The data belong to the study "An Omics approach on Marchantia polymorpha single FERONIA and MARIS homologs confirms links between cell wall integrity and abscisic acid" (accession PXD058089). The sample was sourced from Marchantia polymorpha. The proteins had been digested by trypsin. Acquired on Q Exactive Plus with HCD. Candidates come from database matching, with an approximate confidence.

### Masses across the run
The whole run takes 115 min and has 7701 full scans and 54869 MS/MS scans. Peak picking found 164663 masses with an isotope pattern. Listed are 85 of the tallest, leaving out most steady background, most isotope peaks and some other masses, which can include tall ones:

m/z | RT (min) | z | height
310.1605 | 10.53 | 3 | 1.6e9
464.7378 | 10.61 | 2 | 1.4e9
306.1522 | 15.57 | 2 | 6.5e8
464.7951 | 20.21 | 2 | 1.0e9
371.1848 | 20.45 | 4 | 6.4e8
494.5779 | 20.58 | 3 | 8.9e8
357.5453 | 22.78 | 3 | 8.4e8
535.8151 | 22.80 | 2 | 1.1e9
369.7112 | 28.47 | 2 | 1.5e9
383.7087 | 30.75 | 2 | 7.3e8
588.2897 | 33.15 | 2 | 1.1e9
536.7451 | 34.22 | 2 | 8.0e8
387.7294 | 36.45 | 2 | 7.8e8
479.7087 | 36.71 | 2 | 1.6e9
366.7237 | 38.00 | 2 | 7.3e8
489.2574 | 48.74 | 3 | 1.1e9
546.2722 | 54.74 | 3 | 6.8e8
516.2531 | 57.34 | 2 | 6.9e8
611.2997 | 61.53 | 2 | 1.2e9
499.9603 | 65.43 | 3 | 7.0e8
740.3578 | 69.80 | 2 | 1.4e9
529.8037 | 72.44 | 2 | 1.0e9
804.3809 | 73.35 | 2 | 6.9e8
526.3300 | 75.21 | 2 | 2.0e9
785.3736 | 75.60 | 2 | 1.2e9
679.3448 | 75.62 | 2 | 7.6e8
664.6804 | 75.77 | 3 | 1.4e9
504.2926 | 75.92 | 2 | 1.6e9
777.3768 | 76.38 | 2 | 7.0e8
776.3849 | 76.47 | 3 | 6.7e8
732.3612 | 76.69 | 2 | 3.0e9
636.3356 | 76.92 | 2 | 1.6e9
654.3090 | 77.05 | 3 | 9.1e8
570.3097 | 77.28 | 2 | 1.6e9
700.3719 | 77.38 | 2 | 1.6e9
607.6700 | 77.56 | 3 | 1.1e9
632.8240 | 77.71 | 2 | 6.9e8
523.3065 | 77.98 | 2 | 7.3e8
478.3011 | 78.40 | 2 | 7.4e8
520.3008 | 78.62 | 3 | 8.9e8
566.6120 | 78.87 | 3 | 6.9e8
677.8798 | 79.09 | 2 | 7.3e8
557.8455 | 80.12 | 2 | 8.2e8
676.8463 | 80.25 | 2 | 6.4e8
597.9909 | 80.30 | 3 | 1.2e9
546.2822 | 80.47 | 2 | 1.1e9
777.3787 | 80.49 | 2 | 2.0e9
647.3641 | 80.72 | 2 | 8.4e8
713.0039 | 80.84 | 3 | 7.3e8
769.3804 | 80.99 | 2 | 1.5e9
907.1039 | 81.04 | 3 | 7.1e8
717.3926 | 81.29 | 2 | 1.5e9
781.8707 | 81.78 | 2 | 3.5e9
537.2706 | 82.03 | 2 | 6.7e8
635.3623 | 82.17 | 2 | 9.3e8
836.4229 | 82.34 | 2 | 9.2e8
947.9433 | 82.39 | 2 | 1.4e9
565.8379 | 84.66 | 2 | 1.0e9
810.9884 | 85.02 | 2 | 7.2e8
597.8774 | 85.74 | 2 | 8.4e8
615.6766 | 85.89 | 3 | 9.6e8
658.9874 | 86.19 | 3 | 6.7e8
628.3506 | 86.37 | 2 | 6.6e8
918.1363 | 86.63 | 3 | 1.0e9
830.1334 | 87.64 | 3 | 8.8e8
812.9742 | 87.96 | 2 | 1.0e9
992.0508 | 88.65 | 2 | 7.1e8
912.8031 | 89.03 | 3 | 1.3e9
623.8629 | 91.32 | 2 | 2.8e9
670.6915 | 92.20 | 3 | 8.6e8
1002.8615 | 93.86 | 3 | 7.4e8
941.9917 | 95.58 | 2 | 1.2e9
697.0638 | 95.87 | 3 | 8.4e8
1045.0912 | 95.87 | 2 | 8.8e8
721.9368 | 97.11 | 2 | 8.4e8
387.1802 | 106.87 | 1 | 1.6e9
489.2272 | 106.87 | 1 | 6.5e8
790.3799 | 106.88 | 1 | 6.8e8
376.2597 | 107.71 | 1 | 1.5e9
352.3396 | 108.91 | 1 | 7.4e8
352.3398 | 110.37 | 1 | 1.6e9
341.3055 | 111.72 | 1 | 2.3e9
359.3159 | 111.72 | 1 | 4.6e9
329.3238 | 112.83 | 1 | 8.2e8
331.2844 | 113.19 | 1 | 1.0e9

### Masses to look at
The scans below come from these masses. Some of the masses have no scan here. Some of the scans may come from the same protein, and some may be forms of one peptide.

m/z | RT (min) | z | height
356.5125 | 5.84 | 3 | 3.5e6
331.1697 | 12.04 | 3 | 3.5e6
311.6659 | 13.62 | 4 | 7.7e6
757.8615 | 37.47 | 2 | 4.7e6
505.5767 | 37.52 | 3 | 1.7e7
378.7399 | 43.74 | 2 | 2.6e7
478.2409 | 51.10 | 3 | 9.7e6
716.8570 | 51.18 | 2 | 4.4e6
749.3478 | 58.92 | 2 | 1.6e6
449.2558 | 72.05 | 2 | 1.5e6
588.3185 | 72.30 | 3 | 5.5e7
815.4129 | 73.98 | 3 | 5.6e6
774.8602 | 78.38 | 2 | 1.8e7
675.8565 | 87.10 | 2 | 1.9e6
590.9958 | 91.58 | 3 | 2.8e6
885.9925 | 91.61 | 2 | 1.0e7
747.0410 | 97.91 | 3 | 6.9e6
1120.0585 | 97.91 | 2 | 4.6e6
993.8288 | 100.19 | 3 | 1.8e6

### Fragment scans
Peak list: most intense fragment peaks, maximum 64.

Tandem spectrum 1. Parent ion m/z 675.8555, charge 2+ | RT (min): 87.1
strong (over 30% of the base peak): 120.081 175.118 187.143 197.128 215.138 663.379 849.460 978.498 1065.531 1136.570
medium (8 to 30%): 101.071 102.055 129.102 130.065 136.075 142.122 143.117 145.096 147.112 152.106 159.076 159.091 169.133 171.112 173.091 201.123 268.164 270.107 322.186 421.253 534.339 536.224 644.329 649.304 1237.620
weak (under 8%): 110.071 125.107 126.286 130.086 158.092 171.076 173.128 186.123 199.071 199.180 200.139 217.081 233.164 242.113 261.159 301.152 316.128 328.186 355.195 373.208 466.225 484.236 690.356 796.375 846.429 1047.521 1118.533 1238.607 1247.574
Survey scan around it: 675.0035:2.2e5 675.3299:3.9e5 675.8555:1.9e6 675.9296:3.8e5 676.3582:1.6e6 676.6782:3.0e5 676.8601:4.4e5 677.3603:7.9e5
Leading candidate: LTASEWELVFR
Assignment confidence: 50%
Other candidates: LTASEWEIVFR (50%)
Matched peaks, taking the likeliest candidate:
m/z 1136.570: y9
m/z 849.460: y6
m/z 197.128: b2-H2O
m/z 1065.531: y8
m/z 187.143: a2
m/z 120.081: imm(F)
m/z 663.379: y5
m/z 215.138: b2
m/z 175.118: y1
m/z 978.498: y7
m/z 534.339: y4
m/z 159.091: imm(W)
m/z 268.164: b3-H2O
m/z 1237.620: y10
m/z 421.253: y3
m/z 322.186: y2
m/z 173.091: int. TA
m/z 145.096: int. TA-CO
m/z 102.055: imm(E)
m/z 159.076: int. AS
m/z 355.195: b4-H2O
m/z 217.081: int. SE
m/z 199.071: int. SE-H2O
m/z 316.128: int. EW
m/z 373.208: b4
m/z 158.092: y1-NH3
m/z 484.236: b5-H2O
m/z 1047.521: y8-H2O

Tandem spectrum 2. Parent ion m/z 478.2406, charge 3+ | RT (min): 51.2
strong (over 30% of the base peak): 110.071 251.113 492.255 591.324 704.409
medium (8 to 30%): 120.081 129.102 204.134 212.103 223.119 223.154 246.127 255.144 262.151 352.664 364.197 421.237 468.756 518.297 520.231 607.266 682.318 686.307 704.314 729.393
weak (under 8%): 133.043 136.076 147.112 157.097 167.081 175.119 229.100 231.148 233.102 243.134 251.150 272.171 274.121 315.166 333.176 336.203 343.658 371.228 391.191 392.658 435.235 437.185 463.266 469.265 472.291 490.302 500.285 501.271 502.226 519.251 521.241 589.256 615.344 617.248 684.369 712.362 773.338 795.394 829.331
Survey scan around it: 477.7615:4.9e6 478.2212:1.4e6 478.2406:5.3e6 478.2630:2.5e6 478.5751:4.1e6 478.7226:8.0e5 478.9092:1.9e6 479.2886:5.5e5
Leading candidate: KIEFPNPSEESR
Assignment confidence: 99%
Other candidates: none
Matched peaks:
m/z 704.314: y6
m/z 518.297: b4
m/z 352.664: y6^2+
m/z 607.266: y5
m/z 520.231: y4
m/z 729.393: b6
m/z 262.151: y2
m/z 686.307: y6-H2O
m/z 120.081: imm(F)
m/z 391.191: y3
m/z 175.119: y1
m/z 371.228: b3
m/z 490.302: a4
m/z 589.256: y5-H2O
m/z 502.226: y4-H2O
m/z 343.658: y6-H2O^2+
m/z 712.362: b6-NH3
m/z 500.285: b4-H2O
m/z 615.344: b5
m/z 501.271: b4-NH3

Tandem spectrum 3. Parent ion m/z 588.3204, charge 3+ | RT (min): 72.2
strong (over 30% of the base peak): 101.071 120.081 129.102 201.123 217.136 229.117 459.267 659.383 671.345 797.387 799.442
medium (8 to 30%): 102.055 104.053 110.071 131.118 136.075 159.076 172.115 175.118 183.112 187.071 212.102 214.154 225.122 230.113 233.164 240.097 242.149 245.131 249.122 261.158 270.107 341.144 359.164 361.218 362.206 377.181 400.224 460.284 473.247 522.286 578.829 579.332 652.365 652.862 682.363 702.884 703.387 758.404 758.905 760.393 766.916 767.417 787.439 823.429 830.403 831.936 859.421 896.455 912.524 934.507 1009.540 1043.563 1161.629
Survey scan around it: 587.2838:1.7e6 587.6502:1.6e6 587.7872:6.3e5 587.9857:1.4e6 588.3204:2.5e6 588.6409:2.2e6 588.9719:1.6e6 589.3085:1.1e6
Leading candidate: IQQLEAALVDAQQHAK
Assignment confidence: 90%
Other candidates: none
Matched peaks:
m/z 201.123: y2-NH3
m/z 129.102: y1-H2O
m/z 101.071: imm(Q)
m/z 797.387: y7
m/z 242.149: b2
m/z 102.055: imm(E)
m/z 896.455: y8
m/z 110.071: imm(H)
m/z 682.363: y6
m/z 225.122: b2-NH3
m/z 1009.540: y9
m/z 214.154: a2
Probably co-isolated: MIDDKNIFQAQVVSR, charge 3, m/z 588.64; its peaks: y1 175.118, b2 245.131, y3 361.218, y4 460.284, y6 659.383, y7 787.439, b7 830.403, y8 934.507, y10 1161.629

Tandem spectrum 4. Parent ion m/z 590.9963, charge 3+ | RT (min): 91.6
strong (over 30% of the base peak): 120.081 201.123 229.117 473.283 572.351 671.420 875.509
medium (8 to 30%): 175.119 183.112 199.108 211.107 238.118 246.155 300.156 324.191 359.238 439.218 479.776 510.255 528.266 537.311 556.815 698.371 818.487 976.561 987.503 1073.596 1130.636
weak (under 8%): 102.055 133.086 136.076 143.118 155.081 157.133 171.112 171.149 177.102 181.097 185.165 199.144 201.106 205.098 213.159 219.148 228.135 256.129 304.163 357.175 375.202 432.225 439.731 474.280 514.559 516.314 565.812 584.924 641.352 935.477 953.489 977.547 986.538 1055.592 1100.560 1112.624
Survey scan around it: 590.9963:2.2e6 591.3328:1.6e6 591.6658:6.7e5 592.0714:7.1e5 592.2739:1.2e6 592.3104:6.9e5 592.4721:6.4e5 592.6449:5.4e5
Leading candidate: EVLDALGPTGFVVNIAR
Assignment confidence: 99%
Other candidates: none
Matched peaks:
m/z 572.351: y5
m/z 120.081: imm(F)
m/z 671.420: y6
m/z 201.123: a2
m/z 473.283: y4
m/z 875.509: y8
m/z 229.117: b2
m/z 818.487: y7
m/z 439.218: b4-H2O
m/z 300.156: int. LDA
m/z 175.119: y1
m/z 510.255: b5-H2O
m/z 976.561: y9
m/z 556.815: y11-H2O^2+
m/z 246.155: y2
m/z 537.311: y10^2+
m/z 1130.636: y11
m/z 238.118: int. GPT-H2O
m/z 211.107: b2-H2O
m/z 698.371: b7
m/z 528.266: b5
m/z 479.776: y9-H2O^2+
m/z 359.238: y3
m/z 324.191: b3-H2O
m/z 1073.596: y10
m/z 199.108: int. PT
m/z 256.129: int. GPT
m/z 213.159: int. VL
m/z 102.055: a1
m/z 1112.624: y11-H2O
m/z 953.489: b10
m/z 357.175: int. DALG
m/z 171.149: int. VV-CO
m/z 155.081: int. GP
m/z 177.102: int. GF-CO
m/z 143.118: int. LG-CO
m/z 181.097: int. PT-H2O
m/z 185.165: int. VL-CO
m/z 1100.560: b11
m/z 641.352: b6
m/z 171.112: int. LG
m/z 935.477: b10-H2O
m/z 304.163: int. GFV
m/z 1055.592: y10-H2O
m/z 565.812: y11^2+
m/z 228.135: int. NI
m/z 199.144: int. VV
m/z 205.098: int. GF

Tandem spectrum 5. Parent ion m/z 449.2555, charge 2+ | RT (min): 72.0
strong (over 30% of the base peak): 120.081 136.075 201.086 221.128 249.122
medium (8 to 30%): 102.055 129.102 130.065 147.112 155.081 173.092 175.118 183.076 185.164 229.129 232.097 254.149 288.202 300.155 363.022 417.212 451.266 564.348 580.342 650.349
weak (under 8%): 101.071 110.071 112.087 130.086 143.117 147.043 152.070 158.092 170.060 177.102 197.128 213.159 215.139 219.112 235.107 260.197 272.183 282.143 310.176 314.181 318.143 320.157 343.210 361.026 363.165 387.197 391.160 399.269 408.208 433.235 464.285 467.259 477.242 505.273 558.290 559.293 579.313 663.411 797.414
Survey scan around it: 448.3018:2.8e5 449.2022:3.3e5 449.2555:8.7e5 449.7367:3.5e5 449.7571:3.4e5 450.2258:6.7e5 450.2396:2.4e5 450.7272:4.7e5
Leading candidate: none found

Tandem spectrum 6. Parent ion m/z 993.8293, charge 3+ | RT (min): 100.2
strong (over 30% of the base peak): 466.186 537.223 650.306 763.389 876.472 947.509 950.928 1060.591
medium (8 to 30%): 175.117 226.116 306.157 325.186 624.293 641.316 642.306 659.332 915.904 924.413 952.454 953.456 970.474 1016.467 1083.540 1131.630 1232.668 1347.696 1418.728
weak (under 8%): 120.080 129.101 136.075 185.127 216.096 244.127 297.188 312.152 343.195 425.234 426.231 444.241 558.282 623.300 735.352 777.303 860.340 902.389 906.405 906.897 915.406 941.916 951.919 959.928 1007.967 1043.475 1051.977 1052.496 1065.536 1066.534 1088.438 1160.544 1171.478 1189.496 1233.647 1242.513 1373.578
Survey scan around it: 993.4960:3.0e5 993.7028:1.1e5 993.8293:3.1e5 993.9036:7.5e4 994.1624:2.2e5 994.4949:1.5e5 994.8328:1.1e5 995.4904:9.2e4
Leading candidate: GVSVTNTPDVLTDC(+57.02)TADTALALLLAC(+57.02)MR with an M+1 precursor
Assignment confidence: 99%
Other candidates: none
Matched peaks:
m/z 537.223: y4
m/z 650.306: y5
m/z 466.186: y3
m/z 763.389: y6
m/z 947.509: y8
m/z 876.472: y7
m/z 1060.591: y9
m/z 641.316: b7-H2O
m/z 659.332: b7
m/z 642.306: b7-NH3
m/z 1131.630: y10
m/z 175.117: y1
m/z 325.186: b4-H2O
m/z 970.474: b10
m/z 306.157: y2
m/z 1347.696: y12
m/z 1232.668: y11
m/z 1418.728: y13
m/z 953.456: b10-NH3
m/z 226.116: b3-H2O
m/z 244.127: b3
m/z 1066.534: b11-NH3
m/z 444.241: b5
m/z 558.282: b6
m/z 426.231: b5-H2O
m/z 425.234: int. PDVL
m/z 312.152: int. PDV
m/z 129.101: a2
m/z 343.195: b4
m/z 185.127: int. AL
m/z 216.096: int. TN

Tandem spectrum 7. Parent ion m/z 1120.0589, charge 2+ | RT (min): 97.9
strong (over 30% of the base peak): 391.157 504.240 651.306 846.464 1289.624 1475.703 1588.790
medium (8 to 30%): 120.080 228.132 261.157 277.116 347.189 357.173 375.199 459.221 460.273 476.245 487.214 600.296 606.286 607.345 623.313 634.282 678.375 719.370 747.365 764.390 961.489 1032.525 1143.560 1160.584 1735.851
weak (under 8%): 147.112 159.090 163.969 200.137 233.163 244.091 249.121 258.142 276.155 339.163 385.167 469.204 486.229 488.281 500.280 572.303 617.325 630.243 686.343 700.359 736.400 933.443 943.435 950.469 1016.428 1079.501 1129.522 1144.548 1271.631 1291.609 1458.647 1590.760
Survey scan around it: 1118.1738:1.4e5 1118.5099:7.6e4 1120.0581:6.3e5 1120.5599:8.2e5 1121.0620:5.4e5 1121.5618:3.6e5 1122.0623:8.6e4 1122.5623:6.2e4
Leading candidate: FENLFIWEQADPAAFLAEK
Assignment confidence: 99%
Other candidates: none
Matched peaks:
m/z 846.464: y8
m/z 1475.703: y13
m/z 391.157: b3
m/z 1289.624: y12
m/z 504.240: b4
m/z 1588.790: y14
m/z 651.306: b5
m/z 1032.525: y10
m/z 120.080: imm(F)
m/z 1160.584: y11
m/z 375.199: int. NLF
m/z 961.489: y9
m/z 277.116: b2
m/z 476.245: a4
m/z 764.390: b6
m/z 460.273: y4
m/z 347.189: y3
m/z 623.313: a5
m/z 1735.851: y15
m/z 634.282: b5-NH3
m/z 487.214: b4-NH3
m/z 678.375: y6
m/z 1143.560: y11-NH3
m/z 747.365: b6-NH3
m/z 261.157: int. LF
m/z 228.132: int. NL
m/z 357.173: int. ENL
m/z 950.469: b7
m/z 200.137: int. NL-CO
m/z 1079.501: b8
m/z 147.112: y1
m/z 488.281: int. NLFI
m/z 736.400: a6
m/z 933.443: b7-NH3
m/z 486.229: b4-H2O
m/z 276.155: y2
m/z 258.142: y2-H2O
m/z 244.091: int. EN
m/z 233.163: int. LF-CO
m/z 249.121: a2
m/z 339.163: int. ENL-H2O
m/z 500.280: int. PAAFL
m/z 159.090: imm(W)

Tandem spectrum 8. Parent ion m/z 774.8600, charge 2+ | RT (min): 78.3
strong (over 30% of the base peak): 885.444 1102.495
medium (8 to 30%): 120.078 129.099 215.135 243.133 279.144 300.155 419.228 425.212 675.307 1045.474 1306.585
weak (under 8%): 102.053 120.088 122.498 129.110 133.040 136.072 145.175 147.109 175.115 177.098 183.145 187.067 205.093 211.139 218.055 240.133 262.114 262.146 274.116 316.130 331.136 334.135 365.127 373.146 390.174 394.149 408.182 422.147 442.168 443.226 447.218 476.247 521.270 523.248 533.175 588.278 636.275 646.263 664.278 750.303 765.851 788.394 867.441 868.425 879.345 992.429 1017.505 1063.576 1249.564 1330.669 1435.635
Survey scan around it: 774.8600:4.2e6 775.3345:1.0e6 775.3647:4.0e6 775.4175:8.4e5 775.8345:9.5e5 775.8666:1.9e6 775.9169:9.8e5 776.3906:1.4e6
Leading candidate: LEGFGC(+57.02)PISYYSR
Assignment confidence: 99%
Other candidates: none
Matched peaks:
m/z 885.444: y7
m/z 1102.495: y9
m/z 1306.585: y11
m/z 243.133: b2
m/z 675.307: y5
m/z 300.155: b3
m/z 1045.474: y8
m/z 419.228: a4
m/z 425.212: y3
m/z 1249.564: y10
m/z 588.278: y4
m/z 443.226: y7^2+
m/z 788.394: y6
m/z 422.147: int. GFGC(+57.02)
m/z 636.275: a6
m/z 365.127: int. FGC(+57.02)
m/z 765.851: precursor-H2O^2+
m/z 868.425: y7-NH3
m/z 1435.635: y12
m/z 867.441: y7-H2O
m/z 447.218: b4
m/z 664.278: b6
m/z 646.263: b6-H2O

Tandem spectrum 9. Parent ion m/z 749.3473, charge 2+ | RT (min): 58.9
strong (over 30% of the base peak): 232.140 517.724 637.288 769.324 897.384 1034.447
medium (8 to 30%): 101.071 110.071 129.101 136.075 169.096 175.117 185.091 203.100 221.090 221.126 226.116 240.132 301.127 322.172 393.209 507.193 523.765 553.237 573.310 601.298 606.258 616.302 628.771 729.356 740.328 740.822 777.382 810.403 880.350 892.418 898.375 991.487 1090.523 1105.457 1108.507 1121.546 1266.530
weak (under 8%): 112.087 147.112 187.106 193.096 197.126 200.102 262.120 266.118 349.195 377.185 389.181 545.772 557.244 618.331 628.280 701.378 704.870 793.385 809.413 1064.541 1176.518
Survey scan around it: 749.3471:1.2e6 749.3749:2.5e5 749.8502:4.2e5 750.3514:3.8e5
Leading candidate: (-17.03)-QIPAAHQYVC(+57.02)DGR
Assignment confidence: 99%
Other candidates: none
Matched peaks:
m/z 637.288: y11^2+
m/z 232.140: y2
m/z 897.384: y7
m/z 1034.447: y8
m/z 769.324: y6
m/z 517.724: y8^2+
m/z 110.071: imm(H)
m/z 393.209: b4
m/z 322.172: b3
m/z 553.237: y9^2+
m/z 175.117: y1
m/z 606.258: y5
m/z 1266.530: b11
m/z 507.193: y4
m/z 601.298: b6
m/z 740.822: precursor-NH3^2+
m/z 729.356: b7
m/z 240.132: int. PAA
m/z 101.071: imm(Q)
m/z 136.075: imm(Y)
m/z 573.310: a6
m/z 628.771: y11-NH3^2+
m/z 880.350: y7-NH3
m/z 1105.457: y9
m/z 991.487: b9
m/z 740.328: precursor-H2O^2+
m/z 892.418: b8
m/z 169.096: int. PA
m/z 628.280: y11-H2O^2+
m/z 1176.518: y10
m/z 112.087: imm(R-NH3)
m/z 197.126: a2

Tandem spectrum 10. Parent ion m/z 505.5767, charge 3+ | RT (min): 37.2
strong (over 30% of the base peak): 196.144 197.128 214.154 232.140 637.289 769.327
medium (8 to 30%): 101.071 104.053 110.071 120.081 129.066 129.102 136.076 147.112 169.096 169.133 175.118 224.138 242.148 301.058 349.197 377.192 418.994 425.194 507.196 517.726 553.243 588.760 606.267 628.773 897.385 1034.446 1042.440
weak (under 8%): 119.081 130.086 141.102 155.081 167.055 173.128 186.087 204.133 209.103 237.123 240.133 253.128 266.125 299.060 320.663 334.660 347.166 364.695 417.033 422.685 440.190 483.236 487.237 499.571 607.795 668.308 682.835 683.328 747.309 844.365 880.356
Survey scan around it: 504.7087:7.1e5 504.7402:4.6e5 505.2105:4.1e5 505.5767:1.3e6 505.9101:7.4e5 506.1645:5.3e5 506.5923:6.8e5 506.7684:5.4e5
Against scan 9, this peptide measures about 17.03 Da heavier. Shared peaks include scan 9's y4, y5, y6, y7, y8, y8^2+, y9^2+ and y11^2+.
Leading candidate: QIPAAHQYVC(+57.02)DGR
Assignment confidence: 99%
Other candidates: none
Matched peaks:
m/z 637.289: y11^2+
m/z 214.154: a2
m/z 232.140: y2
m/z 769.327: y6
m/z 897.385: y7
m/z 110.071: imm(H)
m/z 517.726: y8^2+
m/z 507.196: y4
m/z 224.138: b2-H2O
m/z 175.118: y1
m/z 606.267: y5
m/z 588.760: y10^2+
m/z 136.076: imm(Y)
m/z 553.243: y9^2+
m/z 242.148: b2
m/z 377.192: int. PAAH
m/z 425.194: y11^3+
m/z 101.071: a1
m/z 169.096: int. PA
m/z 628.773: y11-NH3^2+
m/z 1034.446: y8
m/z 440.190: y7-H2O^2+
m/z 240.133: int. PAA
m/z 880.356: y7-NH3
m/z 209.103: int. AH
m/z 347.166: y3
m/z 499.571: precursor-H2O^3+
m/z 364.695: b7-H2O^2+
m/z 141.102: int. PA-CO
m/z 668.308: int. PAAHQY
m/z 266.125: int. HQ

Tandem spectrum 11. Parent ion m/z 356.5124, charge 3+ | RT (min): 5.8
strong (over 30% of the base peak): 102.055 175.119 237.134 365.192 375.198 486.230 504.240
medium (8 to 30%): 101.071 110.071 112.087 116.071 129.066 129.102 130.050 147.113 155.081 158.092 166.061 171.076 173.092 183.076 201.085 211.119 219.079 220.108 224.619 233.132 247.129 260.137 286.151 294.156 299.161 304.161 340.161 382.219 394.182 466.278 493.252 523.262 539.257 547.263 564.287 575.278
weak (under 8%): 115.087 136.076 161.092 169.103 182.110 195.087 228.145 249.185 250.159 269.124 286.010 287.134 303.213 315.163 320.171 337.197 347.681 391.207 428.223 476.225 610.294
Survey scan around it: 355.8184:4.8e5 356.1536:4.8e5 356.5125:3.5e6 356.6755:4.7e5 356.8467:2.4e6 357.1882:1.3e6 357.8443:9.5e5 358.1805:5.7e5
Leading candidate: VHGAQAEAER
Assignment confidence: 99%
Other candidates: none
Matched peaks:
m/z 375.198: y3
m/z 175.119: y1
m/z 102.055: imm(E)
m/z 504.240: y4
m/z 486.230: y4-H2O
m/z 237.134: b2
m/z 365.192: b4
m/z 493.252: b5
m/z 575.278: y5
m/z 304.161: y2
m/z 564.287: b6
m/z 129.066: int. GA
m/z 294.156: b3
m/z 110.071: imm(H)
m/z 201.085: int. AE
m/z 547.263: b6-NH3
m/z 101.071: imm(Q)
m/z 158.092: y1-NH3
m/z 173.092: int. AE-CO
m/z 112.087: imm(R-NH3)
m/z 247.129: b5^2+
m/z 183.076: int. AE-H2O
m/z 394.182: int. HGAQ
m/z 286.151: y2-H2O
m/z 476.225: b5-NH3
m/z 337.197: a4
m/z 287.134: y2-NH3
m/z 195.087: int. HG

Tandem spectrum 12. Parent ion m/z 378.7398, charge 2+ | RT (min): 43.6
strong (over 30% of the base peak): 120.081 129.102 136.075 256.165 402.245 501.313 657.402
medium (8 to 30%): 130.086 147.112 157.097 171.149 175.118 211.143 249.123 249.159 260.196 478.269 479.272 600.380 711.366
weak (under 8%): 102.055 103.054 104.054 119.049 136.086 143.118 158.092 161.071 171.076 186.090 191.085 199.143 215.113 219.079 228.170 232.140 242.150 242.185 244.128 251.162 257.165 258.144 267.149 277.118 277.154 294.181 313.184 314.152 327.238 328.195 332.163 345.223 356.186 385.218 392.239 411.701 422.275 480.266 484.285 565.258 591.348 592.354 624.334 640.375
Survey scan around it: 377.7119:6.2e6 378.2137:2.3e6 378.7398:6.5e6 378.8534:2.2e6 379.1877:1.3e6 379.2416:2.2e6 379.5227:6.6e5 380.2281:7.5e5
Leading candidate: VGVVGLGR
Assignment confidence: 99%
Other candidates: none
Matched peaks:
m/z 501.313: y5
m/z 402.245: y4
m/z 657.402: y7
m/z 256.165: b3
m/z 129.102: a2
m/z 157.097: b2
m/z 600.380: y6
m/z 171.149: int. VV-CO
m/z 175.118: y1
m/z 199.143: int. VV
m/z 215.113: y2-NH3
m/z 232.140: y2
m/z 345.223: y3
m/z 484.285: y5-NH3
m/z 158.092: y1-NH3
m/z 251.162: y5^2+
m/z 385.218: y4-NH3
m/z 228.170: a3
m/z 313.184: int. GVVG
m/z 640.375: y7-NH3
m/z 328.195: y3-NH3

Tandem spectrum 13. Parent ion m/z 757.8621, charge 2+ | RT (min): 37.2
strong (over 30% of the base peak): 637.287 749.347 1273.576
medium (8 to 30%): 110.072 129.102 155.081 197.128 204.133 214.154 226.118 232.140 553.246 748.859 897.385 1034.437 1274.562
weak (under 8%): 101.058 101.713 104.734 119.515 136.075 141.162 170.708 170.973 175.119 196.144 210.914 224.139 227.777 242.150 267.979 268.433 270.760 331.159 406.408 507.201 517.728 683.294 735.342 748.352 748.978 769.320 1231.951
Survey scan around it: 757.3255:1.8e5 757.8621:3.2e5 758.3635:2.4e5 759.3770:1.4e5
The same neutral mass as scan 10, at another charge and at about the same time. Shared peaks include that scan's y2, y4, y6, y7, y8, y8^2+, y9^2+ and y11^2+.
Leading candidate: QIPAAHQYVC(+57.02)DGR
Assignment confidence: 99%
Other candidates: none
Matched peaks:
m/z 637.287: y11^2+
m/z 749.347: precursor-NH3^2+
m/z 1273.576: y11
m/z 214.154: a2
m/z 748.859: precursor-H2O^2+
m/z 232.140: y2
m/z 897.385: y7
m/z 1034.437: y8
m/z 110.072: imm(H)
m/z 553.246: y9^2+
m/z 517.728: y8^2+
m/z 769.320: y6
m/z 242.150: b2
m/z 175.119: y1
m/z 507.201: y4
m/z 224.139: b2-H2O
m/z 136.075: imm(Y)

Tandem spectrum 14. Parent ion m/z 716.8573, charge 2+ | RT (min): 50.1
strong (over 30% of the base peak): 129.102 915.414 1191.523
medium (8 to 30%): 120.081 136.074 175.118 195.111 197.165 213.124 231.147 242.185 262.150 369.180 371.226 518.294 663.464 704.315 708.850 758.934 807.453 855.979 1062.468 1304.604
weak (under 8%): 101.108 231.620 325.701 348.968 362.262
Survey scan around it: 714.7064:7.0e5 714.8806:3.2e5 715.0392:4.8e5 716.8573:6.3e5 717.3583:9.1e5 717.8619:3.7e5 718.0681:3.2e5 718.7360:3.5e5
The same neutral mass as scan 2, in a different charge state. Shared peaks include that scan's b3, b4, y1, y2 and y6.
Leading candidate: KIEFPNPSEESR
Assignment confidence: 99%
Other candidates: none
Matched peaks:
m/z 915.414: y8
m/z 1191.523: y10
m/z 1062.468: y9
m/z 175.118: y1
m/z 518.294: b4
m/z 371.226: b3
m/z 704.315: y6
m/z 262.150: y2
m/z 1304.604: y11
m/z 120.081: imm(F)
m/z 242.185: b2
m/z 101.108: a1

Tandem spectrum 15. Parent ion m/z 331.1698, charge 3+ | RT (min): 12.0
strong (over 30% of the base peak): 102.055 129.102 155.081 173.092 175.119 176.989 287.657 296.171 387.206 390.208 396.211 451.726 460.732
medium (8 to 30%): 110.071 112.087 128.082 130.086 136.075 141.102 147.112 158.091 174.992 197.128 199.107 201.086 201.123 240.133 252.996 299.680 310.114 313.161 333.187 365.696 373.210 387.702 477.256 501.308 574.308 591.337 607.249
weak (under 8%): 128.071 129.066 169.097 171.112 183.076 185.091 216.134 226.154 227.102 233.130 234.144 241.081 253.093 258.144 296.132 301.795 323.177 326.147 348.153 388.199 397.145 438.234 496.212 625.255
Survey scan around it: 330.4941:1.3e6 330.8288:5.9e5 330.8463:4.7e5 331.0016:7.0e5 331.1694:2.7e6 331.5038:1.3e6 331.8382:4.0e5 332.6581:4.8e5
Leading candidate: AEEAPYRR
Assignment confidence: 65%
Other candidates: none
Matched peaks:
m/z 396.211: y6^2+
m/z 173.092: a2
m/z 460.732: y7^2+
m/z 296.171: y4^2+
m/z 175.119: y1
m/z 102.055: imm(E)
m/z 287.657: y4-NH3^2+
m/z 387.206: y6-H2O^2+
m/z 451.726: y7-H2O^2+
m/z 201.086: b2
m/z 574.308: y4-NH3
m/z 136.075: imm(Y)
m/z 112.087: imm(R-NH3)
m/z 477.256: y3-NH3
m/z 591.337: y4
m/z 158.091: y1-NH3
m/z 141.102: int. AP-CO
m/z 323.177: y5-NH3^2+
m/z 169.097: int. AP
m/z 183.076: b2-H2O

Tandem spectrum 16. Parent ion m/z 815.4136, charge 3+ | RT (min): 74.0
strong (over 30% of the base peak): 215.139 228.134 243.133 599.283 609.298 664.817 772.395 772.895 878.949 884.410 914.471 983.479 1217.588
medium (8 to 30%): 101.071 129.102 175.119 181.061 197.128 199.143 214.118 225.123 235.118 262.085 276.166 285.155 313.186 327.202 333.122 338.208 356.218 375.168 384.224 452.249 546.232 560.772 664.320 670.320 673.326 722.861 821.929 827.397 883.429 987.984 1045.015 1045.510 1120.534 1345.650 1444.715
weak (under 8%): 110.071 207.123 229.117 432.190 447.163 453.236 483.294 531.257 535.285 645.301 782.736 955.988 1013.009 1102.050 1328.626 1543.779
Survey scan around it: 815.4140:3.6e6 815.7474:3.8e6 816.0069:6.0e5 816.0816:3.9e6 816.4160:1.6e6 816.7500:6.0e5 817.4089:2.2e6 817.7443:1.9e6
Leading candidate: ELLNM(+15.99)ANVVVQPHVGSATYETR
Assignment confidence: 99%
Other candidates: none
Matched peaks:
m/z 1217.588: y11
m/z 609.298: y11^2+
m/z 884.410: y8
m/z 243.133: b2
m/z 215.139: a2
m/z 772.895: y14^2+ 13C
m/z 772.395: y14^2+
m/z 914.471: y17^2+
m/z 664.817: y12-NH3^2+
m/z 878.949: y16^2+
m/z 228.134: int. LN
m/z 599.283: b5-H2O
m/z 983.479: y9
m/z 276.166: y2
m/z 722.861: y13^2+
m/z 262.085: int. NM(+15.99)
m/z 235.118: int. PH
m/z 821.929: y15^2+
m/z 560.772: y10^2+
m/z 1045.510: y19^2+ 13C
m/z 1444.715: y13
m/z 1345.650: y12
m/z 664.320: y12-H2O^2+
m/z 987.984: y18^2+
m/z 313.186: int. NVV
m/z 285.155: int. ANV
m/z 1120.534: y10
m/z 338.208: b3-H2O
m/z 225.123: b2-H2O
m/z 101.071: imm(Q)
m/z 214.118: int. NV
m/z 384.224: int. ANVV
m/z 333.122: int. NM(+15.99)A
m/z 175.119: y1
m/z 452.249: b4-H2O
m/z 673.326: y12^2+
m/z 356.218: b3
m/z 1045.015: y19^2+
m/z 883.429: b8-H2O
m/z 327.202: int. VVQ
m/z 375.168: int. LNM(+15.99)
m/z 199.143: int. VV
m/z 670.320: b6-H2O
m/z 1543.779: y14
m/z 432.190: int. M(+15.99)ANV
m/z 453.236: b4-NH3
m/z 207.123: int. PH-CO
m/z 110.071: imm(H)
m/z 1328.626: y12-NH3
m/z 447.163: int. NM(+15.99)AN
m/z 955.988: y18-CH4SO^2+
m/z 1013.009: y19-CH4SO^2+

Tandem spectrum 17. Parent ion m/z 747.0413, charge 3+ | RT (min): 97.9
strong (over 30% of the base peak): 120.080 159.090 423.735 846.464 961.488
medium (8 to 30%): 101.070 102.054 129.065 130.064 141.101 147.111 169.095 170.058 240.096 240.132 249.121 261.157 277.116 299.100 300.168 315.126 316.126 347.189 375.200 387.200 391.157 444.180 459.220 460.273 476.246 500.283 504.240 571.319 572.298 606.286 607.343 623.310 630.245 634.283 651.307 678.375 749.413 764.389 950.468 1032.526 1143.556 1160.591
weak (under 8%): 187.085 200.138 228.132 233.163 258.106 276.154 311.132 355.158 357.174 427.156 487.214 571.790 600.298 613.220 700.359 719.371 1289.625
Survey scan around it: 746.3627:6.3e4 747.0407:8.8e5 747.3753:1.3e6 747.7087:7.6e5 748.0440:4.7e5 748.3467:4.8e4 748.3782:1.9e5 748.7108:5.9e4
The same neutral mass as scan 7, at another charge and at about the same time. Shared peaks include scan 7's y3, y4, y6, y8, y9, y10, y11 and y12.
Leading candidate: FENLFIWEQADPAAFLAEK
Assignment confidence: 99%
Other candidates: none
Matched peaks:
m/z 846.464: y8
m/z 159.090: imm(W)
m/z 423.735: y8^2+
m/z 120.080: imm(F)
m/z 961.488: y9
m/z 391.157: b3
m/z 1032.526: y10
m/z 316.126: int. WE
m/z 678.375: y6
m/z 277.116: b2
m/z 651.307: b5
m/z 504.240: b4
m/z 240.096: int. EQ-H2O
m/z 749.413: y7
m/z 764.389: b6
m/z 460.273: y4
m/z 375.200: int. NLF
m/z 607.343: y5
m/z 249.121: a2
m/z 102.054: imm(E)
m/z 101.070: imm(Q)
m/z 444.180: int. WEQ
m/z 347.189: y3
m/z 315.126: int. QAD
m/z 476.246: a4
m/z 1160.591: y11
m/z 387.200: int. PAAF
m/z 300.168: int. IW
m/z 141.101: int. PA-CO
m/z 240.132: int. PAA
m/z 147.111: y1
m/z 169.095: int. PA
m/z 261.157: int. LF
m/z 571.319: int. PAAFLA
m/z 1143.556: y11-NH3
m/z 500.283: int. PAAFL
m/z 950.468: b7
m/z 634.283: b5-NH3
m/z 623.310: a5
m/z 487.214: b4-NH3
m/z 571.790: y11-H2O^2+
m/z 228.132: int. NL
m/z 233.163: int. LF-CO
m/z 200.138: int. NL-CO
m/z 1289.625: y12
m/z 258.106: int. EQ
m/z 276.154: y2
m/z 357.174: int. ENL
m/z 355.158: int. ADPA

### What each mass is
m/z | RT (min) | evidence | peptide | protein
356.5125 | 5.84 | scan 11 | VHGAQAEAER | Uncharacterized protein (A0A176VX34)
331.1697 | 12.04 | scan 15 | AEEAPYRR (uncertain) | AAA+ ATPase domain-containing protein (A0A176VCD4), if the peptide is right
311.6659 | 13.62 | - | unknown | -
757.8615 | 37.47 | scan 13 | QIPAAHQYVC(+57.02)DGR | D-isomer specific 2-hydroxyacid dehydrogenase NAD-binding domain-containing protein (A0A176W5Q6)
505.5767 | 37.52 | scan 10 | QIPAAHQYVC(+57.02)DGR | D-isomer specific 2-hydroxyacid dehydrogenase NAD-binding domain-containing protein (A0A176W5Q6)
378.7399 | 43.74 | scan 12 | VGVVGLGR | D-isomer specific 2-hydroxyacid dehydrogenase NAD-binding domain-containing protein (A0A176W5Q6)
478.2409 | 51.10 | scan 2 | KIEFPNPSEESR | AAA+ ATPase domain-containing protein (A0A176VCD4)
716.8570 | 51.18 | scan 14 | KIEFPNPSEESR | AAA+ ATPase domain-containing protein (A0A176VCD4)
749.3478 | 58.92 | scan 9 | (-17.03)-QIPAAHQYVC(+57.02)DGR | D-isomer specific 2-hydroxyacid dehydrogenase NAD-binding domain-containing protein (A0A176W5Q6)
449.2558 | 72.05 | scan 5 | unknown | -
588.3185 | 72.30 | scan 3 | IQQLEAALVDAQQHAK | Uncharacterized protein (A0A176VX34)
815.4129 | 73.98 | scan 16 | ELLNM(+15.99)ANVVVQPHVGSATYETR | D-isomer specific 2-hydroxyacid dehydrogenase NAD-binding domain-containing protein (A0A176W5Q6)
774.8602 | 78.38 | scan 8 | LEGFGC(+57.02)PISYYSR | D-isomer specific 2-hydroxyacid dehydrogenase NAD-binding domain-containing protein (A0A176W5Q6)
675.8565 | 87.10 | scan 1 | LTASEWELVFR (I or L uncertain) | C-terminal of Roc (COR) domain-containing protein (A0A176VW39)
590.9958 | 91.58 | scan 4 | EVLDALGPTGFVVNIAR | D-isomer specific 2-hydroxyacid dehydrogenase NAD-binding domain-containing protein (A0A176W5Q6)
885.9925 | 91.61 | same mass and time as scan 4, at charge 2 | EVLDALGPTGFVVNIAR | D-isomer specific 2-hydroxyacid dehydrogenase NAD-binding domain-containing protein (A0A176W5Q6)
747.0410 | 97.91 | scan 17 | FENLFIWEQADPAAFLAEK | D-isomer specific 2-hydroxyacid dehydrogenase NAD-binding domain-containing protein (A0A176W5Q6)
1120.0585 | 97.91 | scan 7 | FENLFIWEQADPAAFLAEK | D-isomer specific 2-hydroxyacid dehydrogenase NAD-binding domain-containing protein (A0A176W5Q6)
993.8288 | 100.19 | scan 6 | GVSVTNTPDVLTDC(+57.02)TADTALALLLAC(+57.02)MR with an M+1 precursor | D-isomer specific 2-hydroxyacid dehydrogenase NAD-binding domain-containing protein (A0A176W5Q6)

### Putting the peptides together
- Scans 3 and 11: 2 peptides of Uncharacterized protein (AXG93_4620s1940, A0A176VX34). These scans cover residues 419-428 and 677-692 of its 1308 residues.
- Scans 4, 6, 7, 8, 9, 10, 12, 13, 16 and 17: 7 peptides of D-isomer specific 2-hydroxyacid dehydrogenase NAD-binding domain-containing protein (AXG93_2490s1580, A0A176W5Q6). These scans cover residues 62-80, 128-168, 222-229, 238-250, 292-308 and 343-364 of its 388 residues.